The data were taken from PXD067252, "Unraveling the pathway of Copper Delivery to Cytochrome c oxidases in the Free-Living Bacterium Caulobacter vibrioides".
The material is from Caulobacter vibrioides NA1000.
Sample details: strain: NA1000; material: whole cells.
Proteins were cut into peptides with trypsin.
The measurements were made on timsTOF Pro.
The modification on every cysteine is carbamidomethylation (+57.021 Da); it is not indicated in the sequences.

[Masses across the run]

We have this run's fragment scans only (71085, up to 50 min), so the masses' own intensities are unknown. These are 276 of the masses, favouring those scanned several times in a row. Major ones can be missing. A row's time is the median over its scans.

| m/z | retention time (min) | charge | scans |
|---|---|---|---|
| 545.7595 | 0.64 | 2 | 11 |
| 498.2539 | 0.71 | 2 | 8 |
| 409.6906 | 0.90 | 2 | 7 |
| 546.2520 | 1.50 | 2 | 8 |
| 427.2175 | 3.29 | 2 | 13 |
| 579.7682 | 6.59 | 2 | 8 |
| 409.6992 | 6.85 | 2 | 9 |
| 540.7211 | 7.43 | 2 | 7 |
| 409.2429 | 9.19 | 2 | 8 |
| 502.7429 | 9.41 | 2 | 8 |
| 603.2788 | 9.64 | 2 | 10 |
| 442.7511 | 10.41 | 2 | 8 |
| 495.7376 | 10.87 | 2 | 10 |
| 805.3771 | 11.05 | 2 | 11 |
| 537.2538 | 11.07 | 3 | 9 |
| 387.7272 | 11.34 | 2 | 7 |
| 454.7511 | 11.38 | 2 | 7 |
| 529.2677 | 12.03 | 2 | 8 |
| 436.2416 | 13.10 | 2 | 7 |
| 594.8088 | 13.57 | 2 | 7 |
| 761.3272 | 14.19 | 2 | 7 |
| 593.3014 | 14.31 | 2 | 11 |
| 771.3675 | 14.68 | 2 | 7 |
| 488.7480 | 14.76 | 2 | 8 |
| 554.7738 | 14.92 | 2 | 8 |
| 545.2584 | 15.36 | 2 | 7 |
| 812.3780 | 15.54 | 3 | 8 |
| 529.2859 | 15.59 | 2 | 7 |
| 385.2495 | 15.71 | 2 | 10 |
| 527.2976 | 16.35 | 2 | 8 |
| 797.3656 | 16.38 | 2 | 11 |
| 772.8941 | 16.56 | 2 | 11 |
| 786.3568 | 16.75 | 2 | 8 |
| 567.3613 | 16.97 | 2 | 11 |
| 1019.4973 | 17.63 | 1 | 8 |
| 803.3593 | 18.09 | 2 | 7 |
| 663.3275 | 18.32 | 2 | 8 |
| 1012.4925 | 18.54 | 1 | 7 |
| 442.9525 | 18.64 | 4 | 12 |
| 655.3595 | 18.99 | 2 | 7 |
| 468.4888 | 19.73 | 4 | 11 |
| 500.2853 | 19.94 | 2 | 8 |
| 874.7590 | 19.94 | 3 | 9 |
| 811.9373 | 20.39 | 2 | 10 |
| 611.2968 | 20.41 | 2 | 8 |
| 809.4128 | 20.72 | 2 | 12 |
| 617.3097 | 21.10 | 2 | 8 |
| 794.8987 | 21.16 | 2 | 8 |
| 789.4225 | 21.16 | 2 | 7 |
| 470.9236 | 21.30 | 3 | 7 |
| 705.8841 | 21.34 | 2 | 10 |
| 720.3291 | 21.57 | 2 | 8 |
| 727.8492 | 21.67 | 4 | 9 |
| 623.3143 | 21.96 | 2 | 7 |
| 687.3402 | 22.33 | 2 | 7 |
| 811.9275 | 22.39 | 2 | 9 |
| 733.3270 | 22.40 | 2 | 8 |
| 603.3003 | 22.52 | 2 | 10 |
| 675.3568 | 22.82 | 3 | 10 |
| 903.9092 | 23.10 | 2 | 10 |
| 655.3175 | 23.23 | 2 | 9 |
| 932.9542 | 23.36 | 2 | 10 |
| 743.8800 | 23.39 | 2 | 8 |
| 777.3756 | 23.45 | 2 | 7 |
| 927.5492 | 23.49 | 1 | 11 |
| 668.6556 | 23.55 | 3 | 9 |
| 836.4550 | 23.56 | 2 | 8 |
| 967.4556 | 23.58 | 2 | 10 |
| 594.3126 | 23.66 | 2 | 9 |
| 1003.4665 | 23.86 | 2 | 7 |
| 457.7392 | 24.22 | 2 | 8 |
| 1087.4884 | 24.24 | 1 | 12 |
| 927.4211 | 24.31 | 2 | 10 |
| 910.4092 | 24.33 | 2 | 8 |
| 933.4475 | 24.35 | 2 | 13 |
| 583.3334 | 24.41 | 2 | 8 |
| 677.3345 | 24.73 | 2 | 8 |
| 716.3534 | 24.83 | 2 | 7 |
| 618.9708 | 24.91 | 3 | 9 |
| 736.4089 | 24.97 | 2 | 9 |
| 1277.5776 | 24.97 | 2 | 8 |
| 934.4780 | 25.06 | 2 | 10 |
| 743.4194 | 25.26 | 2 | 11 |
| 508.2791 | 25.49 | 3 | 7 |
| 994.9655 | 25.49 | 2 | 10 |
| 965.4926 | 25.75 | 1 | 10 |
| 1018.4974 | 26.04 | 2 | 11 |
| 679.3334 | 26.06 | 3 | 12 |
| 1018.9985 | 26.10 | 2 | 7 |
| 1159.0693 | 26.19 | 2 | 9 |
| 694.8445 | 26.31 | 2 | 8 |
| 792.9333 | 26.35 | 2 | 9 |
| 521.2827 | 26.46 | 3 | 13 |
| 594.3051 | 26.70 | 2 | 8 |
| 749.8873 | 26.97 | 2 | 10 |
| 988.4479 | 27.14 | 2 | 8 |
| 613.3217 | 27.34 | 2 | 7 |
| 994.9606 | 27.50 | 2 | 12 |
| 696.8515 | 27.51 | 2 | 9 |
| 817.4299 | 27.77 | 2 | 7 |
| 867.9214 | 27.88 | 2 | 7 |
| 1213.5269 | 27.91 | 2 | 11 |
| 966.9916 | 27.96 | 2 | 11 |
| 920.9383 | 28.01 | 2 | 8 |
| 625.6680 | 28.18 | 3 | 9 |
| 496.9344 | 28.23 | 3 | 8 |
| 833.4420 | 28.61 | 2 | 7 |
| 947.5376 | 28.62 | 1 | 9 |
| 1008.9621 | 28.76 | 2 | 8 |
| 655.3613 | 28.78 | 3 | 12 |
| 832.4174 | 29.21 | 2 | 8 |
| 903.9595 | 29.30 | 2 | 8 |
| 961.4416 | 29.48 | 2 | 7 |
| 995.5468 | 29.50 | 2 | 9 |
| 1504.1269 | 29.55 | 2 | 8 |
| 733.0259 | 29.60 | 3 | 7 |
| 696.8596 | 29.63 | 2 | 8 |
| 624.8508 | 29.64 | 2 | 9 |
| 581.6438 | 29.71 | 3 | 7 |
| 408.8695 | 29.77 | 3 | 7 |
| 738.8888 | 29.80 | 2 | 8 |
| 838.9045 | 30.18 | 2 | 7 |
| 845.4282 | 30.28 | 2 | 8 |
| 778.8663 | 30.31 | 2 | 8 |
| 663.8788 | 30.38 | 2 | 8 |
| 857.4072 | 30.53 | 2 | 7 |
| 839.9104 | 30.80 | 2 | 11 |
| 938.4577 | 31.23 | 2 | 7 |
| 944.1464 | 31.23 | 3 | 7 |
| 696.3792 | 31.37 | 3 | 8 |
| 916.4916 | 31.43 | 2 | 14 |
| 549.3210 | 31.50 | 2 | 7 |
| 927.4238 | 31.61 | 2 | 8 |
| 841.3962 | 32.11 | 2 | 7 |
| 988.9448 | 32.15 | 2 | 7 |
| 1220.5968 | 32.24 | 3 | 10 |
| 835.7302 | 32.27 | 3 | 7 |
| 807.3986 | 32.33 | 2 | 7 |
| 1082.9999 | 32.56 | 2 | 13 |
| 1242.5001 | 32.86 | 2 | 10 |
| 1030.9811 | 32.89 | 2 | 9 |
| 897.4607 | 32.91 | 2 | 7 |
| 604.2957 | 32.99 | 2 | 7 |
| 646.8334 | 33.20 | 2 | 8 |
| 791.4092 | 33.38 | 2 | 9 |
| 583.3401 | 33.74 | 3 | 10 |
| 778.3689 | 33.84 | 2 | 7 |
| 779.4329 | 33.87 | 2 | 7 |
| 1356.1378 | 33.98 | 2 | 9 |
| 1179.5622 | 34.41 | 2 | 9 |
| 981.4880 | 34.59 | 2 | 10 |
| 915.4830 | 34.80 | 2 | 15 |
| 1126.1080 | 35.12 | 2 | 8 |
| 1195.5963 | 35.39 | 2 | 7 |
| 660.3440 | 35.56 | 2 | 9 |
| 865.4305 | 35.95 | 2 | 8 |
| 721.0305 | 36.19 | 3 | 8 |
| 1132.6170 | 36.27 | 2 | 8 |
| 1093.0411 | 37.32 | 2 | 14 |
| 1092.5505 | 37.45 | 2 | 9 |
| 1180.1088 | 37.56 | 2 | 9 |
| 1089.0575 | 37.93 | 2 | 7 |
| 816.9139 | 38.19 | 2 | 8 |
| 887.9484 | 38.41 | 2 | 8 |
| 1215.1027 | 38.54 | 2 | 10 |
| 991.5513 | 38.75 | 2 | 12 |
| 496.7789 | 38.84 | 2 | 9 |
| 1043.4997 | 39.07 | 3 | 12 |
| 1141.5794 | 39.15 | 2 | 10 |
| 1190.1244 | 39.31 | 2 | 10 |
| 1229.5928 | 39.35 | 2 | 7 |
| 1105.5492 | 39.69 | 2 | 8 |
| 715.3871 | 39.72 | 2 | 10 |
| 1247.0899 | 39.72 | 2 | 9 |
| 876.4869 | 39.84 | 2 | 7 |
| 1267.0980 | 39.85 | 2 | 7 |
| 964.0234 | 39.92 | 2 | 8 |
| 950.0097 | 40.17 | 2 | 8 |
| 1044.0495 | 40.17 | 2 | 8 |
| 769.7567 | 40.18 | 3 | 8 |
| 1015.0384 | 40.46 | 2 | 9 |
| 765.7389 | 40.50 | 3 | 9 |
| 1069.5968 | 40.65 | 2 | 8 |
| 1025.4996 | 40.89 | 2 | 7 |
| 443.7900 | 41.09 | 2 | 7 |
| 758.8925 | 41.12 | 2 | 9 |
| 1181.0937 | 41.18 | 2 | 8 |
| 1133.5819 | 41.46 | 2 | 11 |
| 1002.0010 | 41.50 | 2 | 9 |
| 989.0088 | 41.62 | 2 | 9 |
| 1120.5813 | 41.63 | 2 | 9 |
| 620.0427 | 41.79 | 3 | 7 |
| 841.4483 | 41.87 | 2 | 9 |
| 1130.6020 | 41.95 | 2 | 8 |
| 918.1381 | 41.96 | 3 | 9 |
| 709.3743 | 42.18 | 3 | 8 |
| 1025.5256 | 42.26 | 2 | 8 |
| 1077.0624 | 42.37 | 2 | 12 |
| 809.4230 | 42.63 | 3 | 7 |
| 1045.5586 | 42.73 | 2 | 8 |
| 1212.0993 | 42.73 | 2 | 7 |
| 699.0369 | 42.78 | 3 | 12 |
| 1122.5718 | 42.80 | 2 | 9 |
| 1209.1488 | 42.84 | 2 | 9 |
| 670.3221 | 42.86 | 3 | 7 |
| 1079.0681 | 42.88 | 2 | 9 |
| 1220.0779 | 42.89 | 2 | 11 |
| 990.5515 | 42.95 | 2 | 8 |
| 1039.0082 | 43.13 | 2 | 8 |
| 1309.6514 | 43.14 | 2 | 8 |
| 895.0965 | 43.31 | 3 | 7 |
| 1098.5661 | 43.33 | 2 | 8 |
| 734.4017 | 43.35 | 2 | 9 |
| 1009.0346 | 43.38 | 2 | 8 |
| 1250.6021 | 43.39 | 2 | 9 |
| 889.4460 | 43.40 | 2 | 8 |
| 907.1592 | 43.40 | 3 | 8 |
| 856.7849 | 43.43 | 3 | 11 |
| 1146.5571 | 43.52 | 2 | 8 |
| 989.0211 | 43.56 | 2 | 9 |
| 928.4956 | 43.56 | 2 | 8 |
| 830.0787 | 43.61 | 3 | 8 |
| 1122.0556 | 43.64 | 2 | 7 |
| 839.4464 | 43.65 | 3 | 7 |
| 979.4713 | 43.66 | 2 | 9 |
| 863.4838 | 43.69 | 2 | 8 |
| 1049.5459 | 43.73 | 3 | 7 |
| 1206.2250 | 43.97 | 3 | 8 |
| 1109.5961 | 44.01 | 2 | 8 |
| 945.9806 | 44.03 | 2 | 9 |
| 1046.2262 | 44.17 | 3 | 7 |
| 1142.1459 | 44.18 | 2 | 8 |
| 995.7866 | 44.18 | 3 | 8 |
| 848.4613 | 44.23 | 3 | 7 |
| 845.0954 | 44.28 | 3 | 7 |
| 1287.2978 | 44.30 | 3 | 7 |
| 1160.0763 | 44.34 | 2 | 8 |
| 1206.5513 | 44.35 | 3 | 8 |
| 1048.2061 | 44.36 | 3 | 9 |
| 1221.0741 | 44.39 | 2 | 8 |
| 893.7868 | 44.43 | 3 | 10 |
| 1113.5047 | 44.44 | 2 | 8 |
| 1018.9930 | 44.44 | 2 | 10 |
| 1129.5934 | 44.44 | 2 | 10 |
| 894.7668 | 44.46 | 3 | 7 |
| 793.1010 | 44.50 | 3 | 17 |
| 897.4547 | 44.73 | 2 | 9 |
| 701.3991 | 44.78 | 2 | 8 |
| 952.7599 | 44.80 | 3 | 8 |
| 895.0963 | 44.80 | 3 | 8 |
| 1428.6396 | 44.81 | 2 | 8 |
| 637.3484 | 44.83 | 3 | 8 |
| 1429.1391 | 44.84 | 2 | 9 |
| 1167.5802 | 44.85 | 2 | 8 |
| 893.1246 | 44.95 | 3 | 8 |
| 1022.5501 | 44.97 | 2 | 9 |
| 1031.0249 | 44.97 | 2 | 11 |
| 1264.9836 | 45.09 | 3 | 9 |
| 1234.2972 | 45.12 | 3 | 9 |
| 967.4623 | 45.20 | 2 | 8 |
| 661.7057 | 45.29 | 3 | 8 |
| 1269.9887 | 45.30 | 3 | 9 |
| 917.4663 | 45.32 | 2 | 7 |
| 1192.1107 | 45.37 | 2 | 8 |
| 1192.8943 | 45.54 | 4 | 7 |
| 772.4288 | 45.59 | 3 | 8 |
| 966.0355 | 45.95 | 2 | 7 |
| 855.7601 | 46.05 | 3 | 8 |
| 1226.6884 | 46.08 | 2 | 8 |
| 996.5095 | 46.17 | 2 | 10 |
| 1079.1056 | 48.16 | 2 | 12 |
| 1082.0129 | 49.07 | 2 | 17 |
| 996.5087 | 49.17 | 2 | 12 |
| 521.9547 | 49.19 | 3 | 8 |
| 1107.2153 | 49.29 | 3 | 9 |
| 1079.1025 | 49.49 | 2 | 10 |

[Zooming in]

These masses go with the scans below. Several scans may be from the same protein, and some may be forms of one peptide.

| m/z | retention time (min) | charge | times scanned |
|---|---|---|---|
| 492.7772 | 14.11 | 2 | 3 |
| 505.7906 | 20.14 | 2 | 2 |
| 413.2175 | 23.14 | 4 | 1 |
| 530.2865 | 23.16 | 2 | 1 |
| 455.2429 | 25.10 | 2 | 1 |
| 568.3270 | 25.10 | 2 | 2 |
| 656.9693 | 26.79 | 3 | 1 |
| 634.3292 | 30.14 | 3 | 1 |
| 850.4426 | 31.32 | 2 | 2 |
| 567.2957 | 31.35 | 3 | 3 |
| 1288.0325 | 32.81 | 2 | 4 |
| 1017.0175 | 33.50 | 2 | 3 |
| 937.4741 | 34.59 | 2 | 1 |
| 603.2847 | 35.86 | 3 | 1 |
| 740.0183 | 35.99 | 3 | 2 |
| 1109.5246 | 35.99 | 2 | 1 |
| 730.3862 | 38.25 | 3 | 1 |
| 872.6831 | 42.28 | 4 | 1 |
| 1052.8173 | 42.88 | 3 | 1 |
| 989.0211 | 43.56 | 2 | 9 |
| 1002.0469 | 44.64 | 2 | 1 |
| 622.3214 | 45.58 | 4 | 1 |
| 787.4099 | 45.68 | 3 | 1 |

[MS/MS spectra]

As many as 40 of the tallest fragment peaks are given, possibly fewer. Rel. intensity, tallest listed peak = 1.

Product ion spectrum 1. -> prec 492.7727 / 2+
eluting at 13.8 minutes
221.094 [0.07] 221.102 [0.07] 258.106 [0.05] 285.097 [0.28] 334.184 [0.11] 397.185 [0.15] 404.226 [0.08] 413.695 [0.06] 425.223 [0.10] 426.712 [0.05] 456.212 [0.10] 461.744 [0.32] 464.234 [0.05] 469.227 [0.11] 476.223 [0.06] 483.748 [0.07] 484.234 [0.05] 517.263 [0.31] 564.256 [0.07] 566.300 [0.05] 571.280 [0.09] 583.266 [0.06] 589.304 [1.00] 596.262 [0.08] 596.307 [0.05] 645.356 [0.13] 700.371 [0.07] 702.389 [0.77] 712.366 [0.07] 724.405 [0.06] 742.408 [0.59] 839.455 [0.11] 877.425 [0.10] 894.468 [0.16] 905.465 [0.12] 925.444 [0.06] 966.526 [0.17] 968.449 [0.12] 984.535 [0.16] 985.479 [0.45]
Peak identities: {"517.263": "y(5)", "645.356": "y(6) +K", "742.408": "y(7) +P", "724.405": "y(7)-H2O", "984.535": "parent"}
Leading candidate: ELPKDSPAK
Probability: 0.90
Protein: Lysine exporter protein (CCNA_00029, A0A0H3C2K2)

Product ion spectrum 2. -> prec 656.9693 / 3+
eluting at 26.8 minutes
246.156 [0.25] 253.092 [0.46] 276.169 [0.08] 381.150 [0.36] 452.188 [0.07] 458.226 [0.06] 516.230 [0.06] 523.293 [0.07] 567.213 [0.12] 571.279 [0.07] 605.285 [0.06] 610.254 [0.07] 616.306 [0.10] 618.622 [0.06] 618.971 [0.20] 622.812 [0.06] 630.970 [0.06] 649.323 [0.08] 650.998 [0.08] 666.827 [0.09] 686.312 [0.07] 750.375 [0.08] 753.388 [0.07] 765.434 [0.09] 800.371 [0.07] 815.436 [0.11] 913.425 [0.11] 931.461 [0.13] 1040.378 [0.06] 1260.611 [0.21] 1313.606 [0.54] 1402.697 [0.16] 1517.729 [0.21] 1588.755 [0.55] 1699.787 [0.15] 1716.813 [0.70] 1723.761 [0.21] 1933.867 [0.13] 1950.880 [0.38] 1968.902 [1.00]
Peak identities: {"246.156": "y(2) +AR", "931.461": "y(8)", "1402.697": "y(13)", "1517.729": "y(14) +D", "1588.755": "y(15) +A", "1716.813": "y(16) +Q", "253.092": "b(2) +DH", "381.150": "b(3) +Q", "452.188": "b(4) +A", "567.213": "b(5) +D", "1723.761": "b(16)", "686.312": "y(6)-NH3", "571.279": "y(10)-H2O++", "1699.787": "y(16)-NH3", "1968.902": "parent"}
Leading candidate: DHQADATALDDLGREDAR
Probability: 0.90
Protein: Na(+)/H(+) antiporter NhaA (nhaA, Q9AAZ2)

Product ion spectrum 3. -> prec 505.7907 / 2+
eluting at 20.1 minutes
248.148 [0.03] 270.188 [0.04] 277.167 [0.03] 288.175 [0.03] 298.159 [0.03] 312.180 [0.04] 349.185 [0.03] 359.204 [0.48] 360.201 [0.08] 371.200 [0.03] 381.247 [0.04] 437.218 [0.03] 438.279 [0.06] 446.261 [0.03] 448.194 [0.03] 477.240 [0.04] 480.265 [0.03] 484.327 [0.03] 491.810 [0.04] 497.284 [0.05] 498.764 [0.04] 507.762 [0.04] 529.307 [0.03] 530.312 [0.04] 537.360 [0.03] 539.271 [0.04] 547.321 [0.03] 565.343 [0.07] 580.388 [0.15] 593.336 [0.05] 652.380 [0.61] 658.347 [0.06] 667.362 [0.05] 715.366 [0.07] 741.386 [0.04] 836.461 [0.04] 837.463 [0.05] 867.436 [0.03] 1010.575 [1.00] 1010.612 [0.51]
Peak identities: {"359.204": "y(3) +PSR", "741.386": "y(7)", "371.200": "y(7)++", "270.188": "b(2) +RL", "438.279": "b(4) +PA", "537.360": "b(5) +V", "652.380": "b(6) +D", "836.461": "b(8) +PS", "837.463": "y(8)-NH3", "497.284": "parent-NH3++", "1010.575": "parent", "381.247": "LPAV internal"}
Leading candidate: RLPAVDPSR
Probability: 0.98
Protein: Na(+)/H(+) antiporter NhaA (nhaA, Q9AAZ2)

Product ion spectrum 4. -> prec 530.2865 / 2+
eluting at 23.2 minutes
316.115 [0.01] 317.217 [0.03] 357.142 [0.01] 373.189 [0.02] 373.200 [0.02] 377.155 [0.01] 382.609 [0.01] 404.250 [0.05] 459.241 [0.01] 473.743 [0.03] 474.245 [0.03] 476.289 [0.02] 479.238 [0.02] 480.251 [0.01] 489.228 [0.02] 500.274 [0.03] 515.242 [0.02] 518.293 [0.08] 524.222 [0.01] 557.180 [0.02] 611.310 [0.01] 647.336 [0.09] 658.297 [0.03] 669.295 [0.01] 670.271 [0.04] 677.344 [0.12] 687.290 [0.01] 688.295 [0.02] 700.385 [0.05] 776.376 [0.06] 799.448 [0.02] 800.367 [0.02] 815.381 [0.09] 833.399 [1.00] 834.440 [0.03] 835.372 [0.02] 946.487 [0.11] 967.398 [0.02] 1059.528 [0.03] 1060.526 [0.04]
Peak identities: {"317.217": "y(3) +GLK", "404.250": "y(4) +S", "518.293": "y(5) +N", "647.336": "y(6) +E", "776.376": "y(7) +E", "833.399": "y(8) +G", "946.487": "y(9) +I", "473.743": "y(9)++", "815.381": "y(8)-H2O", "316.115": "GEE internal", "474.245": "y(9)++ isotope"}
Leading candidate: LIGEENSGLK
Probability: 0.99
Protein: 3-methylmercaptopropionyl-CoA dehydrogenase (CCNA_00078, A0A0H3C3Q3)

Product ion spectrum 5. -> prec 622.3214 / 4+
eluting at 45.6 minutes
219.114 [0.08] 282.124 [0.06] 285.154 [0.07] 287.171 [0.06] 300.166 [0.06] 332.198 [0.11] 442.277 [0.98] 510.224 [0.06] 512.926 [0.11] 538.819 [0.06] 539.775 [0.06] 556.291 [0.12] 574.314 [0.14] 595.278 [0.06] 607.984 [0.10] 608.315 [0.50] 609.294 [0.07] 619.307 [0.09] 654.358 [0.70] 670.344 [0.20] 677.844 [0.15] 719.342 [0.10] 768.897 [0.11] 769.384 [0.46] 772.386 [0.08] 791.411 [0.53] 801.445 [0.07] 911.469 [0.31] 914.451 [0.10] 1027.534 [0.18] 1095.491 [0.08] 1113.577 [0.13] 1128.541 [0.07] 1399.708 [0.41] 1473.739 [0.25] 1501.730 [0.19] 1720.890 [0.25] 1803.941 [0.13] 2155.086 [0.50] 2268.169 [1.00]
Peak identities: {"442.277": "y(4)", "654.358": "y(6) +PD", "791.411": "y(7) +H", "1027.534": "y(9) +HV", "1399.708": "y(13)", "768.897": "y(14)++ +H", "512.926": "y(14)+++", "1720.890": "y(16) +AL", "911.469": "y(17)++ +T", "607.984": "y(17)+++", "2155.086": "y(19) +FW", "2268.169": "y(20) +L", "219.114": "b(2) +AF", "332.198": "b(3) +L", "1803.941": "y(17)-H2O", "677.844": "b(12)-H2O++"}
Leading candidate: AFLFWTALHGDLSHVHPDPAVR
Probability: 0.90
Protein: 3-methylmercaptopropionyl-CoA dehydrogenase (CCNA_00078, A0A0H3C3Q3)

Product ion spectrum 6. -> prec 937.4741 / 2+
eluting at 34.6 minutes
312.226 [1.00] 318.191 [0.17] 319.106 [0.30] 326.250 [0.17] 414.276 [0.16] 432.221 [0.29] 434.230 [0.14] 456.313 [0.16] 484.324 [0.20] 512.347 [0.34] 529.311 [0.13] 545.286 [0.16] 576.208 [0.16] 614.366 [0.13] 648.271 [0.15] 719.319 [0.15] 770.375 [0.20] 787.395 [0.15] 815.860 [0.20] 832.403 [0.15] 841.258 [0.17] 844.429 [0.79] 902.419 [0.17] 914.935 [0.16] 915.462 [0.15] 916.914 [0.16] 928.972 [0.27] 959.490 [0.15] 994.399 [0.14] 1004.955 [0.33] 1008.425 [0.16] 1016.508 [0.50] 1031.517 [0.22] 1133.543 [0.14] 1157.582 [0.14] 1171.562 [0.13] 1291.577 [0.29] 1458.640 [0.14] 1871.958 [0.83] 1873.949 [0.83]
Peak identities: {"432.221": "y(4)", "787.395": "y(8)", "844.429": "y(9) +G", "915.462": "y(10) +A", "1016.508": "y(11) +T", "1291.577": "y(13) +CD", "312.226": "b(3) +LVV", "512.347": "b(5) +LS", "959.490": "b(9)", "770.375": "y(8)-NH3", "928.972": "parent-NH3++", "1873.949": "parent", "319.106": "SAC internal"}
Leading candidate: LVVLSACDTAGGGQLDAAR
Probability: 0.90
Protein: Tetratricopeptide repeat family protein (CCNA_00637, A0A0H3C7F7)

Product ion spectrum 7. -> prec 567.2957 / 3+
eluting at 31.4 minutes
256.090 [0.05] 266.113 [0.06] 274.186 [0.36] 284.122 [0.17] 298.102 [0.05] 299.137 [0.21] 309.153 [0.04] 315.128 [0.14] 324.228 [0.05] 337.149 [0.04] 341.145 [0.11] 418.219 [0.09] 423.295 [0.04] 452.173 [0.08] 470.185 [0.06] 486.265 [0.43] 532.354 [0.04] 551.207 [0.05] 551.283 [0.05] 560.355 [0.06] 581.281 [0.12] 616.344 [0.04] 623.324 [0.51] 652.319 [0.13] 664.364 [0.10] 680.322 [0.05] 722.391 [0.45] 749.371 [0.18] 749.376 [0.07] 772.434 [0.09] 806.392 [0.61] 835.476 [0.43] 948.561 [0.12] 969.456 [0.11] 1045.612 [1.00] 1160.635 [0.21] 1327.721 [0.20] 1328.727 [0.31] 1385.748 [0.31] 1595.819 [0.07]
Peak identities: {"274.186": "y(2) +VR", "486.265": "y(4) +PD", "623.324": "y(5) +H", "722.391": "y(6) +V", "835.476": "y(7) +I", "948.561": "y(8) +I", "1045.612": "y(9) +P", "1160.635": "y(10) +D", "616.344": "y(11)++ +A", "1328.727": "y(12) +P", "1385.748": "y(13) +G", "315.128": "b(3) +NAE", "298.102": "b(3)-NH3", "452.173": "b(5)-NH3", "266.113": "EGP-H2O internal", "284.122": "EGP internal", "324.228": "PII internal", "341.145": "GPAD internal", "423.295": "PIIV internal", "560.355": "PIIVH internal"}
Leading candidate: NAEGPADPIIVHPDVR
Probability: 0.99
Protein: 3-methylmercaptopropionyl-CoA dehydrogenase (CCNA_00078, A0A0H3C3Q3)

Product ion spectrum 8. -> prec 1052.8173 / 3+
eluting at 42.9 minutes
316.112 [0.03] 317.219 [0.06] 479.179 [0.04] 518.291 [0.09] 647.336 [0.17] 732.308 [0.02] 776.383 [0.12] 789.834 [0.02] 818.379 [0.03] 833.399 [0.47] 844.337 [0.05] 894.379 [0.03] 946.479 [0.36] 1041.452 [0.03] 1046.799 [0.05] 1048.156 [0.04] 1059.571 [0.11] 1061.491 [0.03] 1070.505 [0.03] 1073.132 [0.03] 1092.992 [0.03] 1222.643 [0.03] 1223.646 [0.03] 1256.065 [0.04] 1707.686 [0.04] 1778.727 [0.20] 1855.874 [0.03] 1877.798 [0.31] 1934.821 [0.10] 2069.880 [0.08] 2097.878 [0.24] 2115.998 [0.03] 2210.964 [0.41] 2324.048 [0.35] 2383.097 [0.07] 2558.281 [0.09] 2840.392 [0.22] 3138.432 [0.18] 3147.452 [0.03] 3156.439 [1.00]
Relative to scan 4, this peptide measures about 2096.87 Da heavier. The peaks in common include scan 4's y(3), y(5), y(6), y(7), y(8) and y(9).
Peak identities: {"317.219": "y(3) +GLK", "518.291": "y(5) +NS", "647.336": "y(6) +E", "776.383": "y(7) +E", "833.399": "y(8) +G", "946.479": "y(9) +I", "1059.571": "y(10) +L", "1222.643": "y(11) +Y", "2115.998": "y(19)", "1041.452": "b(10)", "732.308": "b(13)++ +MQY", "789.834": "b(14)++ +D", "1707.686": "b(15) +E", "1778.727": "b(16) +A", "1877.798": "b(17) +V", "1934.821": "b(18) +G", "2097.878": "b(19) +Y", "2210.964": "b(20) +L", "2324.048": "b(21) +I", "2069.880": "a(19)", "1046.799": "parent-H2O+++", "3156.439": "parent", "316.112": "DEA internal", "479.179": "YDEA internal", "1223.646": "y(11) isotope"}
Leading candidate: MGIHGNATCVMQYDEAVGYLIGEENSGLK
Probability: 0.99
Protein: 3-methylmercaptopropionyl-CoA dehydrogenase (CCNA_00078, A0A0H3C3Q3)

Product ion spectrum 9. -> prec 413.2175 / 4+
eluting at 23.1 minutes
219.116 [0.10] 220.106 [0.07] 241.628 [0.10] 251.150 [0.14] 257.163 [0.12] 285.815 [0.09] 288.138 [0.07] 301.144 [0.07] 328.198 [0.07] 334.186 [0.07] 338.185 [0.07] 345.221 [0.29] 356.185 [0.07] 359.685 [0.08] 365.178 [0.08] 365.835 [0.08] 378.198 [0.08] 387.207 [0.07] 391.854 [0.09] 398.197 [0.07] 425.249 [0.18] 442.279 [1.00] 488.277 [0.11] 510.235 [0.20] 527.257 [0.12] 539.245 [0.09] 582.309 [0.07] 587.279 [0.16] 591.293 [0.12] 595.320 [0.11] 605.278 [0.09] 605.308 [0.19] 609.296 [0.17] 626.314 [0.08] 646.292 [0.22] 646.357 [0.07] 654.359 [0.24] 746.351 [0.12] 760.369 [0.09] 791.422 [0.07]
Relative to scan 5, this peptide measures about 836.42 Da lighter. Recurring here: that scan's y(4), y(6) and y(7).
Peak identities: {"345.221": "y(3) +AVR", "442.279": "y(4) +P", "654.359": "y(6) +PD", "791.422": "y(7) +H", "251.150": "b(2) +LH", "760.369": "b(7)", "257.163": "y(2)-NH3", "328.198": "y(3)-NH3", "425.249": "y(4)-NH3", "387.207": "y(7)-H2O++", "605.308": "b(6)-H2O", "334.186": "VHP internal", "338.185": "LSH internal"}
Leading candidate: LHGDLSHVHPDPAVR
Probability: 0.90
Protein: 3-methylmercaptopropionyl-CoA dehydrogenase (CCNA_00078, A0A0H3C3Q3)

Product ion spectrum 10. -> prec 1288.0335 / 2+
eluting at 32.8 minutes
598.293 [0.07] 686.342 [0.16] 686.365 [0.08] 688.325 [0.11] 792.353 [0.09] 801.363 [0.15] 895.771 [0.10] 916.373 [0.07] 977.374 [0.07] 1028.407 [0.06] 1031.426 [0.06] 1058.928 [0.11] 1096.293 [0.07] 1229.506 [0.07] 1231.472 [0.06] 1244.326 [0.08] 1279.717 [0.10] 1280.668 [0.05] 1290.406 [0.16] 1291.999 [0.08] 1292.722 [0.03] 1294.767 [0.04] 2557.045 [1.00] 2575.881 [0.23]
Peak identities: {"686.342": "y(6)", "801.363": "y(7) +D", "1031.426": "y(9) +DD", "1028.407": "b(19)-H2O++"}
Leading candidate: EQTTHDEADAMAMIDDDPSTEPR
Probability: 0.60
Protein: Integral membrane protein (CCNA_01295, A0A0H3C7S8), if the peptide is right

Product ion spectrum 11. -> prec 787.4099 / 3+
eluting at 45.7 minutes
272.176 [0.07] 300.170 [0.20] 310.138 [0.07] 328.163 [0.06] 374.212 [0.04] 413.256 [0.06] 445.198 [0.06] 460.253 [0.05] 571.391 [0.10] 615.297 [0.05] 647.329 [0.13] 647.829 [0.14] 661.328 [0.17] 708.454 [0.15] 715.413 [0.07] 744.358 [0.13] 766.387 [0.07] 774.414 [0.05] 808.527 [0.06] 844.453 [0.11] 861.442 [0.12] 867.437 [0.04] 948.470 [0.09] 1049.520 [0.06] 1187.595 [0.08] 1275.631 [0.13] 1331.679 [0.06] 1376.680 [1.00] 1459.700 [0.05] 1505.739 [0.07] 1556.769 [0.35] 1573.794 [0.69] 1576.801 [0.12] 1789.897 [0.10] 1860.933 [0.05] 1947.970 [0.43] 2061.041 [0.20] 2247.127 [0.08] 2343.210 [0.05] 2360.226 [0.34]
Peak identities: {"571.391": "y(5)", "708.454": "y(6) +H", "1789.897": "y(16)", "1860.933": "y(17) +A", "1947.970": "y(18) +S", "2061.041": "y(19) +I", "2247.127": "y(20) +W", "300.170": "b(2) +IW", "413.256": "b(3) +I", "1049.520": "b(19)-NH3++", "272.176": "a(2)", "2360.226": "parent"}
Leading candidate: IWISAGEHDMADNIVHLVLAR
Probability: 0.90
Protein: 3-methylmercaptopropionyl-CoA dehydrogenase (CCNA_00078, A0A0H3C3Q3)

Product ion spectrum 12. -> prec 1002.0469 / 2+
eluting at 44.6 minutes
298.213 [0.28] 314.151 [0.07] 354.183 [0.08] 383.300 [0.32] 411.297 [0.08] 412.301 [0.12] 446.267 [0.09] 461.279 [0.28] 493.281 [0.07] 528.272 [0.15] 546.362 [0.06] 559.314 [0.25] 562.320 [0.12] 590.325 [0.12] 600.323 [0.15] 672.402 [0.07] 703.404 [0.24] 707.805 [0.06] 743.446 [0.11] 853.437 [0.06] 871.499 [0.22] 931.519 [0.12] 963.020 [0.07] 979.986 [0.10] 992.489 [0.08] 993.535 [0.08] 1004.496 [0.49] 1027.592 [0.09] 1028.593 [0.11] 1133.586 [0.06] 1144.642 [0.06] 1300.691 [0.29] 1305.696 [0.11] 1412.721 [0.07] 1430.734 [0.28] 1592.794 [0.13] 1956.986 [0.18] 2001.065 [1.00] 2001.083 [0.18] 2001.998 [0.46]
Peak identities: {"559.314": "y(5)", "672.402": "y(6) +L", "743.446": "y(7) +A", "871.499": "y(8) +Q", "1027.592": "y(10) +GV", "1300.691": "y(13) +GTN(deam)", "1592.794": "y(15) +YE", "853.437": "y(16)++ +I", "298.213": "b(3) +IAL", "411.297": "b(4) +I", "703.404": "b(6) +YE", "383.300": "a(4)", "993.535": "parent-NH3++", "461.279": "ALIY internal", "1028.593": "y(10) isotope"}
Leading candidate: IALIYEGTN(deam)GVQALDLVGR
Probability: 0.90
Protein: 3-methylmercaptopropionyl-CoA dehydrogenase (CCNA_00078, A0A0H3C3Q3)

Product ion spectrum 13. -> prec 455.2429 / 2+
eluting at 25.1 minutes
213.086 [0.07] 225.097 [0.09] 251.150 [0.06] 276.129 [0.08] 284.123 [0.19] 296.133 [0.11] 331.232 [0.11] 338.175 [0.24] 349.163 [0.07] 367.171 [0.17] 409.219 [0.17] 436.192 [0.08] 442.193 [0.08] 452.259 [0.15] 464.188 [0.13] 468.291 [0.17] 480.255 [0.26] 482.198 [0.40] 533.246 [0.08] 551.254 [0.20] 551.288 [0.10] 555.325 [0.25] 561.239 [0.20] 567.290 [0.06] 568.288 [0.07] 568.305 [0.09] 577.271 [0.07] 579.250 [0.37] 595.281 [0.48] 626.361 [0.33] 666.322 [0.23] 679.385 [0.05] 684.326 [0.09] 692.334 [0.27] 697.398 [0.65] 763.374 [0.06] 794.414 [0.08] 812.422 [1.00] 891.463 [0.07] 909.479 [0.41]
Peak identities: {"331.232": "y(3) +LAK", "468.291": "y(4) +H", "555.325": "y(5) +S", "626.361": "y(6) +A", "697.398": "y(7) +A", "812.422": "y(8) +D", "213.086": "b(2) +PD", "284.123": "b(3) +A", "442.193": "b(5) +AS", "579.250": "b(6) +H", "692.334": "b(7) +L", "763.374": "b(8) +A", "679.385": "y(7)-H2O", "794.414": "y(8)-H2O", "561.239": "b(6)-H2O", "551.254": "a(6)", "909.479": "parent", "225.097": "SH internal", "251.150": "HL internal", "296.133": "ASH internal", "367.171": "AASH internal", "409.219": "ASHL internal"}
Leading candidate: PDAASHLAK
Probability: 0.99
Protein: 3-methylmercaptopropionyl-CoA dehydrogenase (CCNA_00078, A0A0H3C3Q3)

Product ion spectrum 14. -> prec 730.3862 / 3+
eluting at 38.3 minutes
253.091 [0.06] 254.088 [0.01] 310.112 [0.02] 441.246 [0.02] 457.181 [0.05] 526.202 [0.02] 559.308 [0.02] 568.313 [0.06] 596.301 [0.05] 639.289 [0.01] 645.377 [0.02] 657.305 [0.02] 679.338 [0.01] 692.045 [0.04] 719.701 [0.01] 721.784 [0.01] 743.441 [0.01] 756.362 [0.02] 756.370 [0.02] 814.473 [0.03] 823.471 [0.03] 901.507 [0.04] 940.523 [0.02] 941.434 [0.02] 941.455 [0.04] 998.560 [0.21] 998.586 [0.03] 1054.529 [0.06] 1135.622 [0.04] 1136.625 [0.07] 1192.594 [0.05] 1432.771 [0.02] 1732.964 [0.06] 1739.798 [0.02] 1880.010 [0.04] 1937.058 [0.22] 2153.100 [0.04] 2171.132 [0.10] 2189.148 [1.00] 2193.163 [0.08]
Peak identities: {"743.441": "y(7)", "814.473": "y(8) +A", "901.507": "y(9) +S", "998.560": "y(10) +P", "1135.622": "y(11) +H", "568.313": "y(11)++", "823.471": "y(16)++", "1732.964": "y(17) +S", "1880.010": "y(18) +F", "940.523": "y(18)++", "1937.058": "y(19) +G", "692.045": "y(20)+++ +H", "253.091": "b(2) +DH", "310.112": "b(3) +G", "457.181": "b(4) +F", "657.305": "b(6) +SL", "756.370": "b(7) +V", "941.455": "b(9) +NA", "1054.529": "b(10) +I", "596.301": "b(11)++ +H", "441.246": "y(4)-NH3", "559.308": "y(11)-H2O++", "526.202": "b(5)-H2O", "639.289": "b(6)-H2O", "679.338": "b(13)-H2O++", "2189.148": "parent"}
Leading candidate: DHGFSLVNAIHPSAVVSPSVR
Probability: 0.99
Protein: UDP-perosamine 4-acetyl transferase PerB (perB, A0A0H3C781)

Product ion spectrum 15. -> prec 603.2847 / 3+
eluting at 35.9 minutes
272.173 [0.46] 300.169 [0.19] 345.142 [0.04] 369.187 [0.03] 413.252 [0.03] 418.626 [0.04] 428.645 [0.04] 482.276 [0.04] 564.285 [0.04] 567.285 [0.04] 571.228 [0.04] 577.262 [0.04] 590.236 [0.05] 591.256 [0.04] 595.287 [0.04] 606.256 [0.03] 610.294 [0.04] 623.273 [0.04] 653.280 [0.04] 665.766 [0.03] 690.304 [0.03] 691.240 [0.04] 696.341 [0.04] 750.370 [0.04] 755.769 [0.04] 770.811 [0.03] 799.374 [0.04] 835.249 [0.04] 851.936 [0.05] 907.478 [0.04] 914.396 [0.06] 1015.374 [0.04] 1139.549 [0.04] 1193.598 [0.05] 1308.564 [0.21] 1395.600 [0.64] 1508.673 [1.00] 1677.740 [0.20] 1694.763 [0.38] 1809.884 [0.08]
Against scan 11, the neutral mass is about 552.38 Da lighter. Recurring here: that scan's b(2) and b(3). Moved by the same mass: scan 11's y(17) to 1308.564 (y(12) here), y(18) to 1395.600 (y(13) here), y(19) to 1508.673 (y(14) here), y(20) to 1694.763 (y(15) here).
Peak identities: {"482.276": "y(4)", "799.374": "y(7) +MAD", "914.396": "y(8) +D", "1308.564": "y(12)", "1395.600": "y(13) +S", "1508.673": "y(14) +I", "1694.763": "y(15) +W", "300.169": "b(2) +IW", "413.252": "b(3) +I", "1677.740": "y(15)-NH3", "272.173": "a(2)", "345.142": "SAGE internal"}
Leading candidate: IWISAGEHDMADNIVH
Probability: 0.85
Protein: 3-methylmercaptopropionyl-CoA dehydrogenase (CCNA_00078, A0A0H3C3Q3)

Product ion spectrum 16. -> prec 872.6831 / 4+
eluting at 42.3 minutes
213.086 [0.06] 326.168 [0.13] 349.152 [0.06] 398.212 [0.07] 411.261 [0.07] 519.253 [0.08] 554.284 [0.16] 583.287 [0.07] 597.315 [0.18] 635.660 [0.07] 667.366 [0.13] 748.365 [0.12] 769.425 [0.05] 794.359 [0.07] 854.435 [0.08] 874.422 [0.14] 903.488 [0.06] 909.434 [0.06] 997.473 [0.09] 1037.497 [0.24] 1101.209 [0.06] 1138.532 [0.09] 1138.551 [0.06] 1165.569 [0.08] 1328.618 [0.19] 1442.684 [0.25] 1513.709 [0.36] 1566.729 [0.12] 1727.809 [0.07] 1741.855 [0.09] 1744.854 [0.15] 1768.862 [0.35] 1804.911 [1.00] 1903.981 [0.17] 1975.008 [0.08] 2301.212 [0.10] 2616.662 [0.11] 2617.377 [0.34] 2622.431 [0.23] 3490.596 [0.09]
Peak identities: {"398.212": "y(3) +HNK", "597.315": "y(5) +AQ", "1037.497": "y(9)", "519.253": "y(9)++", "1138.551": "y(10) +T", "854.435": "y(15)++", "1804.911": "y(16) +P", "1903.981": "y(17) +V", "1975.008": "y(18) +A", "1101.209": "y(30)+++", "997.473": "b(9)", "1165.569": "b(11) +PA", "583.287": "b(11)++", "1328.618": "b(12) +Y", "1442.684": "b(13) +N", "1513.709": "b(14) +A", "748.365": "b(14)-H2O++", "1566.729": "b(15)-H2O", "213.086": "PD internal", "326.168": "PDL internal", "349.152": "AYN internal", "554.284": "PDLID internal", "667.366": "PDLIDI internal"}
Leading candidate: SVVMDLNHTPAYNAAVPDLIDITPDEVAQHNK
Probability: 0.90
Protein: Integral membrane protein (CCNA_01295, A0A0H3C7S8)

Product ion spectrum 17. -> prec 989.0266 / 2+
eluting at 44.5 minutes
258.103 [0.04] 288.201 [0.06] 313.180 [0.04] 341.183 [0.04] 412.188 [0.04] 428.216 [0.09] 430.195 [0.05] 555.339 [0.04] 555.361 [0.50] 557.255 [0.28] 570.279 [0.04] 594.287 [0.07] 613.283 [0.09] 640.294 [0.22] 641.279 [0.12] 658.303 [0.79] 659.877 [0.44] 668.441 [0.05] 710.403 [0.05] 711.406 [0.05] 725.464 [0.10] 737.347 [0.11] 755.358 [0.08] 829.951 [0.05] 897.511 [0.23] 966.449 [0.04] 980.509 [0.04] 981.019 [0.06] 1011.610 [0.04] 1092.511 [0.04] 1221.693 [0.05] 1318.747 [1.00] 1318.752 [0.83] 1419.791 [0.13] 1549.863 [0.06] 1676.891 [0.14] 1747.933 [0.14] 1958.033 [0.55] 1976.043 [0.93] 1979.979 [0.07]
Peak identities: nothing assigned
Leading candidate: unassigned
Part of the spectrum fits: DLAQETPPNLGDGLPGLLR/2 at m/z 988.52, with y(2) 288.201, b(4) 428.216, y(5) 555.361, b(5) 557.255, b(6) 658.303, y(6) 668.441, y(7) 725.464, b(7) 755.358, y(9) 897.511, b(9) 966.449, y(12) 1221.693, y(13) 1318.747, y(14) 1419.791, y(16) 1676.891, y(17) 1747.933

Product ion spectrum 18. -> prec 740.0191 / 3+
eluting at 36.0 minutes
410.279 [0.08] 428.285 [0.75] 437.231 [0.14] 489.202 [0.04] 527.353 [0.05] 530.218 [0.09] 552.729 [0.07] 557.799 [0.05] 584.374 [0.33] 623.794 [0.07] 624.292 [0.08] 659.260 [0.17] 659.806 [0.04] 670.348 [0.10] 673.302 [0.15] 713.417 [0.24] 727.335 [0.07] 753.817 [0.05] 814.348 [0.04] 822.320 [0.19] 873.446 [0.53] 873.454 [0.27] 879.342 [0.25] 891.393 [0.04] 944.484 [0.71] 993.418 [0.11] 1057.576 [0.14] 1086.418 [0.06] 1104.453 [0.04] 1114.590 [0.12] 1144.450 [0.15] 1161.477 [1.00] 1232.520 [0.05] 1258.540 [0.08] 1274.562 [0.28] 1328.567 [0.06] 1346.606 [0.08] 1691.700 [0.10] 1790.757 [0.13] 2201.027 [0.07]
Peak identities: {"428.285": "y(4)", "527.353": "y(5) +V", "584.374": "y(6) +G", "713.417": "y(7) +E", "873.446": "y(8) +C", "437.231": "y(8)++", "944.484": "y(9) +A", "1057.576": "y(10) +L", "1114.590": "y(11) +G", "557.799": "y(11)++", "670.348": "y(13)++ +PQ", "530.218": "b(4)", "659.260": "b(5) +E", "822.320": "b(6) +Y", "879.342": "b(7) +G", "1104.453": "b(9) +PQ", "552.729": "b(9)++", "1161.477": "b(10) +G", "1274.562": "b(11) +L", "673.302": "b(12)++ +A", "1691.700": "b(15) +CEG", "1790.757": "b(16) +V", "1144.450": "b(10)-NH3", "1328.567": "b(12)-NH3"}
Leading candidate: MNHFEYGPQGLACEGVPLAK
Probability: 0.99
Protein: Diaminopimelate decarboxylase (lysA, A0A0H3C9G7)

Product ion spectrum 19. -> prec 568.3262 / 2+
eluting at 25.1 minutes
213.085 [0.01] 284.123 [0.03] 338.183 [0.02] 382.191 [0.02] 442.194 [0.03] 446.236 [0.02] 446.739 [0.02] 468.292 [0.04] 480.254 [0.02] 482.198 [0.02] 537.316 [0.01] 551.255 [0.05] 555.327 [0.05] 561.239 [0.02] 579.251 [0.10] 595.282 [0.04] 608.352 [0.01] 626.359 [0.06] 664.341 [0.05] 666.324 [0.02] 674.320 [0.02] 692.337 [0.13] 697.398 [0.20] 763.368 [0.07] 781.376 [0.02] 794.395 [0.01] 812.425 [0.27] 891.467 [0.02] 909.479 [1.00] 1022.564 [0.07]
Compared with scan 13, the neutral mass is about 226.17 Da heavier. Shared peaks include scan 13's y(4), y(5), y(6), y(7) and y(8).
Peak identities: {"468.292": "y(4)", "555.327": "y(5) +S", "626.359": "y(6) +A", "697.398": "y(7) +A", "812.425": "y(8) +D", "909.479": "y(9) +P", "1022.564": "y(10) +L", "537.316": "y(5)-H2O", "608.352": "y(6)-H2O", "891.467": "y(9)-H2O", "446.236": "y(9)-H2O++", "213.085": "PD internal", "284.123": "PDA internal", "338.183": "SHL internal", "442.194": "PDAAS internal", "579.251": "PDAASH internal", "446.739": "y(9)-H2O++ isotope"}
Leading candidate: ILPDAASHLAK
Probability: 0.99
Protein: 3-methylmercaptopropionyl-CoA dehydrogenase (CCNA_00078, A0A0H3C3Q3)

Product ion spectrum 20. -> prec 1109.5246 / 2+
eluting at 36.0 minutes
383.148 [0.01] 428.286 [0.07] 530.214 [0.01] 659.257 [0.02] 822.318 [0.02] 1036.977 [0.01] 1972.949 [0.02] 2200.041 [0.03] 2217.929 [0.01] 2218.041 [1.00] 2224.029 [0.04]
Same neutral mass as scan 18, at another charge and at about the same time. Shared peaks include scan 18's b(4), b(5), b(6) and y(4).
Peak identities: {"428.286": "y(4)", "1972.949": "y(18)", "383.148": "b(3) +MNH", "530.214": "b(4) +F", "659.257": "b(5) +E", "822.318": "b(6) +Y", "2218.041": "parent"}
Leading candidate: MNHFEYGPQGLACEGVPLAK
Probability: 0.90
Protein: Diaminopimelate decarboxylase (lysA, A0A0H3C9G7)

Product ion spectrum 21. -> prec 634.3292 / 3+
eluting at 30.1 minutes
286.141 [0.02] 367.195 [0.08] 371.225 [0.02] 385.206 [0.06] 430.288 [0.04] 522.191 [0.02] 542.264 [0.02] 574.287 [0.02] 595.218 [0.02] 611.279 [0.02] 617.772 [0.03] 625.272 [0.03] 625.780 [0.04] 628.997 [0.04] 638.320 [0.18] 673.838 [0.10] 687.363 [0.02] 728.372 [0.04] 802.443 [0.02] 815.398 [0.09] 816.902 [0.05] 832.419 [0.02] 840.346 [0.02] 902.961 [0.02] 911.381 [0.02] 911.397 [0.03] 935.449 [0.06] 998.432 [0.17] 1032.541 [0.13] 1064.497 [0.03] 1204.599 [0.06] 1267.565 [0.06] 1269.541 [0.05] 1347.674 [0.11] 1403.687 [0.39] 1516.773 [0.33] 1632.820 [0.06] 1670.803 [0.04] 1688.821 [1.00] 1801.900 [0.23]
Peak identities: {"430.288": "y(3) +VRR", "832.419": "y(7)", "1032.541": "y(9) +TV", "574.287": "y(10)++ +D", "638.320": "y(12)++ +GA", "673.838": "y(13)++ +A", "1403.687": "y(14) +G", "1516.773": "y(15) +L", "1688.821": "y(17) +GD", "1801.900": "y(18) +L", "385.206": "b(4)", "728.372": "y(6)-NH3", "815.398": "y(7)-NH3", "1670.803": "y(17)-H2O", "367.195": "b(4)-H2O", "286.141": "LGD internal"}
Leading candidate: VLGDLGAGADTVSEGEVRR
Probability: 0.99
Protein: Diaminopimelate decarboxylase (lysA, A0A0H3C9G7)

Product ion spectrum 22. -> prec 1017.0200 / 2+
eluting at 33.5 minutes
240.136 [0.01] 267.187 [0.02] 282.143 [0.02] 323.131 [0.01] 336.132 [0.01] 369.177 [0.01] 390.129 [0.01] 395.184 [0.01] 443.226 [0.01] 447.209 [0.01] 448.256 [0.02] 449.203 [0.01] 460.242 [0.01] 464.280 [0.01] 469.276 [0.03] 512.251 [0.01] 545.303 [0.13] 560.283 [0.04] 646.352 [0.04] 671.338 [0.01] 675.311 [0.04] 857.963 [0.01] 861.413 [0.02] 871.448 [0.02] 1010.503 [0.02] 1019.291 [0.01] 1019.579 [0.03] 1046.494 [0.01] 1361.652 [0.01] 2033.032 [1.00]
Peak identities: {"448.256": "y(4)", "545.303": "y(5) +P", "646.352": "y(6) +T", "857.963": "y(16)++", "447.209": "b(4)", "560.283": "b(5) +L", "675.311": "b(6) +D", "871.448": "b(8) +PV", "861.413": "b(17)-H2O++", "2033.032": "parent"}
Leading candidate: TGCKLDPVTNTVTTPPGFK
Probability: 0.90
Protein: 3-methylmercaptopropionyl-CoA dehydrogenase (CCNA_00078, A0A0H3C3Q3)

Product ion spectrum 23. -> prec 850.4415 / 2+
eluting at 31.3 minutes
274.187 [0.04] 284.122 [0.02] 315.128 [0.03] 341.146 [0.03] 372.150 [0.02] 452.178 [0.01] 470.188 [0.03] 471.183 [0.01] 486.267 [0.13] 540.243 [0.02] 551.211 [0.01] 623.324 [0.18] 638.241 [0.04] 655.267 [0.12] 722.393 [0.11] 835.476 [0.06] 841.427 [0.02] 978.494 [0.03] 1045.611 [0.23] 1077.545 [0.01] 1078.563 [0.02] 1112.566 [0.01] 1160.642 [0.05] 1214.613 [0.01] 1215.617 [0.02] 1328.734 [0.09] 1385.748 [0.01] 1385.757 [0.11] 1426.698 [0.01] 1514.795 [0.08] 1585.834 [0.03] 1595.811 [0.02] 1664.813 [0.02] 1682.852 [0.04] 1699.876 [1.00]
Same neutral mass as scan 7, at another charge and at about the same time. Recurring here: that scan's y(4), y(5), y(6), y(7), y(9), y(10), y(12) and y(13).
Peak identities: {"274.187": "y(2) +VR", "486.267": "y(4) +PD", "623.324": "y(5) +H", "722.393": "y(6) +V", "835.476": "y(7) +I", "1045.611": "y(9) +PI", "1160.642": "y(10) +D", "1328.734": "y(12) +PA", "1385.757": "y(13) +G", "1514.795": "y(14) +E", "1585.834": "y(15) +A", "315.128": "b(3) +NAE", "372.150": "b(4) +G", "540.243": "b(6) +PA", "655.267": "b(7) +D", "978.494": "b(10) +PII", "1077.545": "b(11) +V", "1214.613": "b(12) +H", "1426.698": "b(14) +PD", "452.178": "b(5)-NH3", "638.241": "b(7)-NH3", "841.427": "parent-H2O++", "1699.876": "parent", "284.122": "EGP internal", "341.146": "GPAD internal", "1215.617": "b(12) isotope"}
Leading candidate: NAEGPADPIIVHPDVR
Probability: 0.99
Protein: 3-methylmercaptopropionyl-CoA dehydrogenase (CCNA_00078, A0A0H3C3Q3)

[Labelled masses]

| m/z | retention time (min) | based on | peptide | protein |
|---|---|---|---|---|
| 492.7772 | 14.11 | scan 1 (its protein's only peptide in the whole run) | ELPKDSPAK | Lysine exporter protein (A0A0H3C2K2) (rests on one peptide) |
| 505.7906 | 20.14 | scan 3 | RLPAVDPSR | nhaA |
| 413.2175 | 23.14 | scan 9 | LHGDLSHVHPDPAVR | 3-methylmercaptopropionyl-CoA dehydrogenase (A0A0H3C3Q3) |
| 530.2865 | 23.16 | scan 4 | LIGEENSGLK | 3-methylmercaptopropionyl-CoA dehydrogenase (A0A0H3C3Q3) |
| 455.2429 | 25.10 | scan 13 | PDAASHLAK | 3-methylmercaptopropionyl-CoA dehydrogenase (A0A0H3C3Q3) |
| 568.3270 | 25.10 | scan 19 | ILPDAASHLAK | 3-methylmercaptopropionyl-CoA dehydrogenase (A0A0H3C3Q3) |
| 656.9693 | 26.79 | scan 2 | DHQADATALDDLGREDAR | nhaA |
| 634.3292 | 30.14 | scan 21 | VLGDLGAGADTVSEGEVRR | lysA |
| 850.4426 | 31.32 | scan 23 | NAEGPADPIIVHPDVR | 3-methylmercaptopropionyl-CoA dehydrogenase (A0A0H3C3Q3) |
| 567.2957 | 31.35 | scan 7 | NAEGPADPIIVHPDVR | 3-methylmercaptopropionyl-CoA dehydrogenase (A0A0H3C3Q3) |
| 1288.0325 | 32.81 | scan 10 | EQTTHDEADAMAMIDDDPSTEPR (uncertain) | Integral membrane protein (A0A0H3C7S8), if the peptide is right |
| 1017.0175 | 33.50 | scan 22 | TGCKLDPVTNTVTTPPGFK | 3-methylmercaptopropionyl-CoA dehydrogenase (A0A0H3C3Q3) |
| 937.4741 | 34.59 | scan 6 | LVVLSACDTAGGGQLDAAR | Tetratricopeptide repeat family protein (A0A0H3C7F7) |
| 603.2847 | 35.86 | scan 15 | IWISAGEHDMADNIVH | 3-methylmercaptopropionyl-CoA dehydrogenase (A0A0H3C3Q3) |
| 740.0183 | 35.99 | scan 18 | MNHFEYGPQGLACEGVPLAK | lysA |
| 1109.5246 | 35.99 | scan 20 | MNHFEYGPQGLACEGVPLAK | lysA |
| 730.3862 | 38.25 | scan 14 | DHGFSLVNAIHPSAVVSPSVR | perB |
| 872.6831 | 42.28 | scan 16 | SVVMDLNHTPAYNAAVPDLIDITPDEVAQHNK | Integral membrane protein (A0A0H3C7S8) |
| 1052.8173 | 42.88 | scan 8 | MGIHGNATCVMQYDEAVGYLIGEENSGLK | 3-methylmercaptopropionyl-CoA dehydrogenase (A0A0H3C3Q3) |
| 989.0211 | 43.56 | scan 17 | unknown | - |
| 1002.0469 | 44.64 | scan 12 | IALIYEGTN(deam)GVQALDLVGR | 3-methylmercaptopropionyl-CoA dehydrogenase (A0A0H3C3Q3) |
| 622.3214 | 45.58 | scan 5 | AFLFWTALHGDLSHVHPDPAVR | 3-methylmercaptopropionyl-CoA dehydrogenase (A0A0H3C3Q3) |
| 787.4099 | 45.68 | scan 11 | IWISAGEHDMADNIVHLVLAR | 3-methylmercaptopropionyl-CoA dehydrogenase (A0A0H3C3Q3) |

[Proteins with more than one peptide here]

- Scans 2 and 3: 2 peptides of Na(+)/H(+) antiporter NhaA (nhaA, Q9AAZ2). These scans cover residues 387-413 of its 413 residues.
- Scans 4, 5, 7, 8, 9, 11, 12, 13, 15, 19, 22 and 23: 11 peptides of 3-methylmercaptopropionyl-CoA dehydrogenase (CCNA_00078, A0A0H3C3Q3). These scans cover residues 62-80, 196-216, 259-287, 333-348, 363-384, 437-455 and 571-581 of its 597 residues.
- Scans 18, 20 and 21: 2 peptides of Diaminopimelate decarboxylase (lysA, A0A0H3C9G7). These scans cover residues 1-20 and 73-91 of its 421 residues.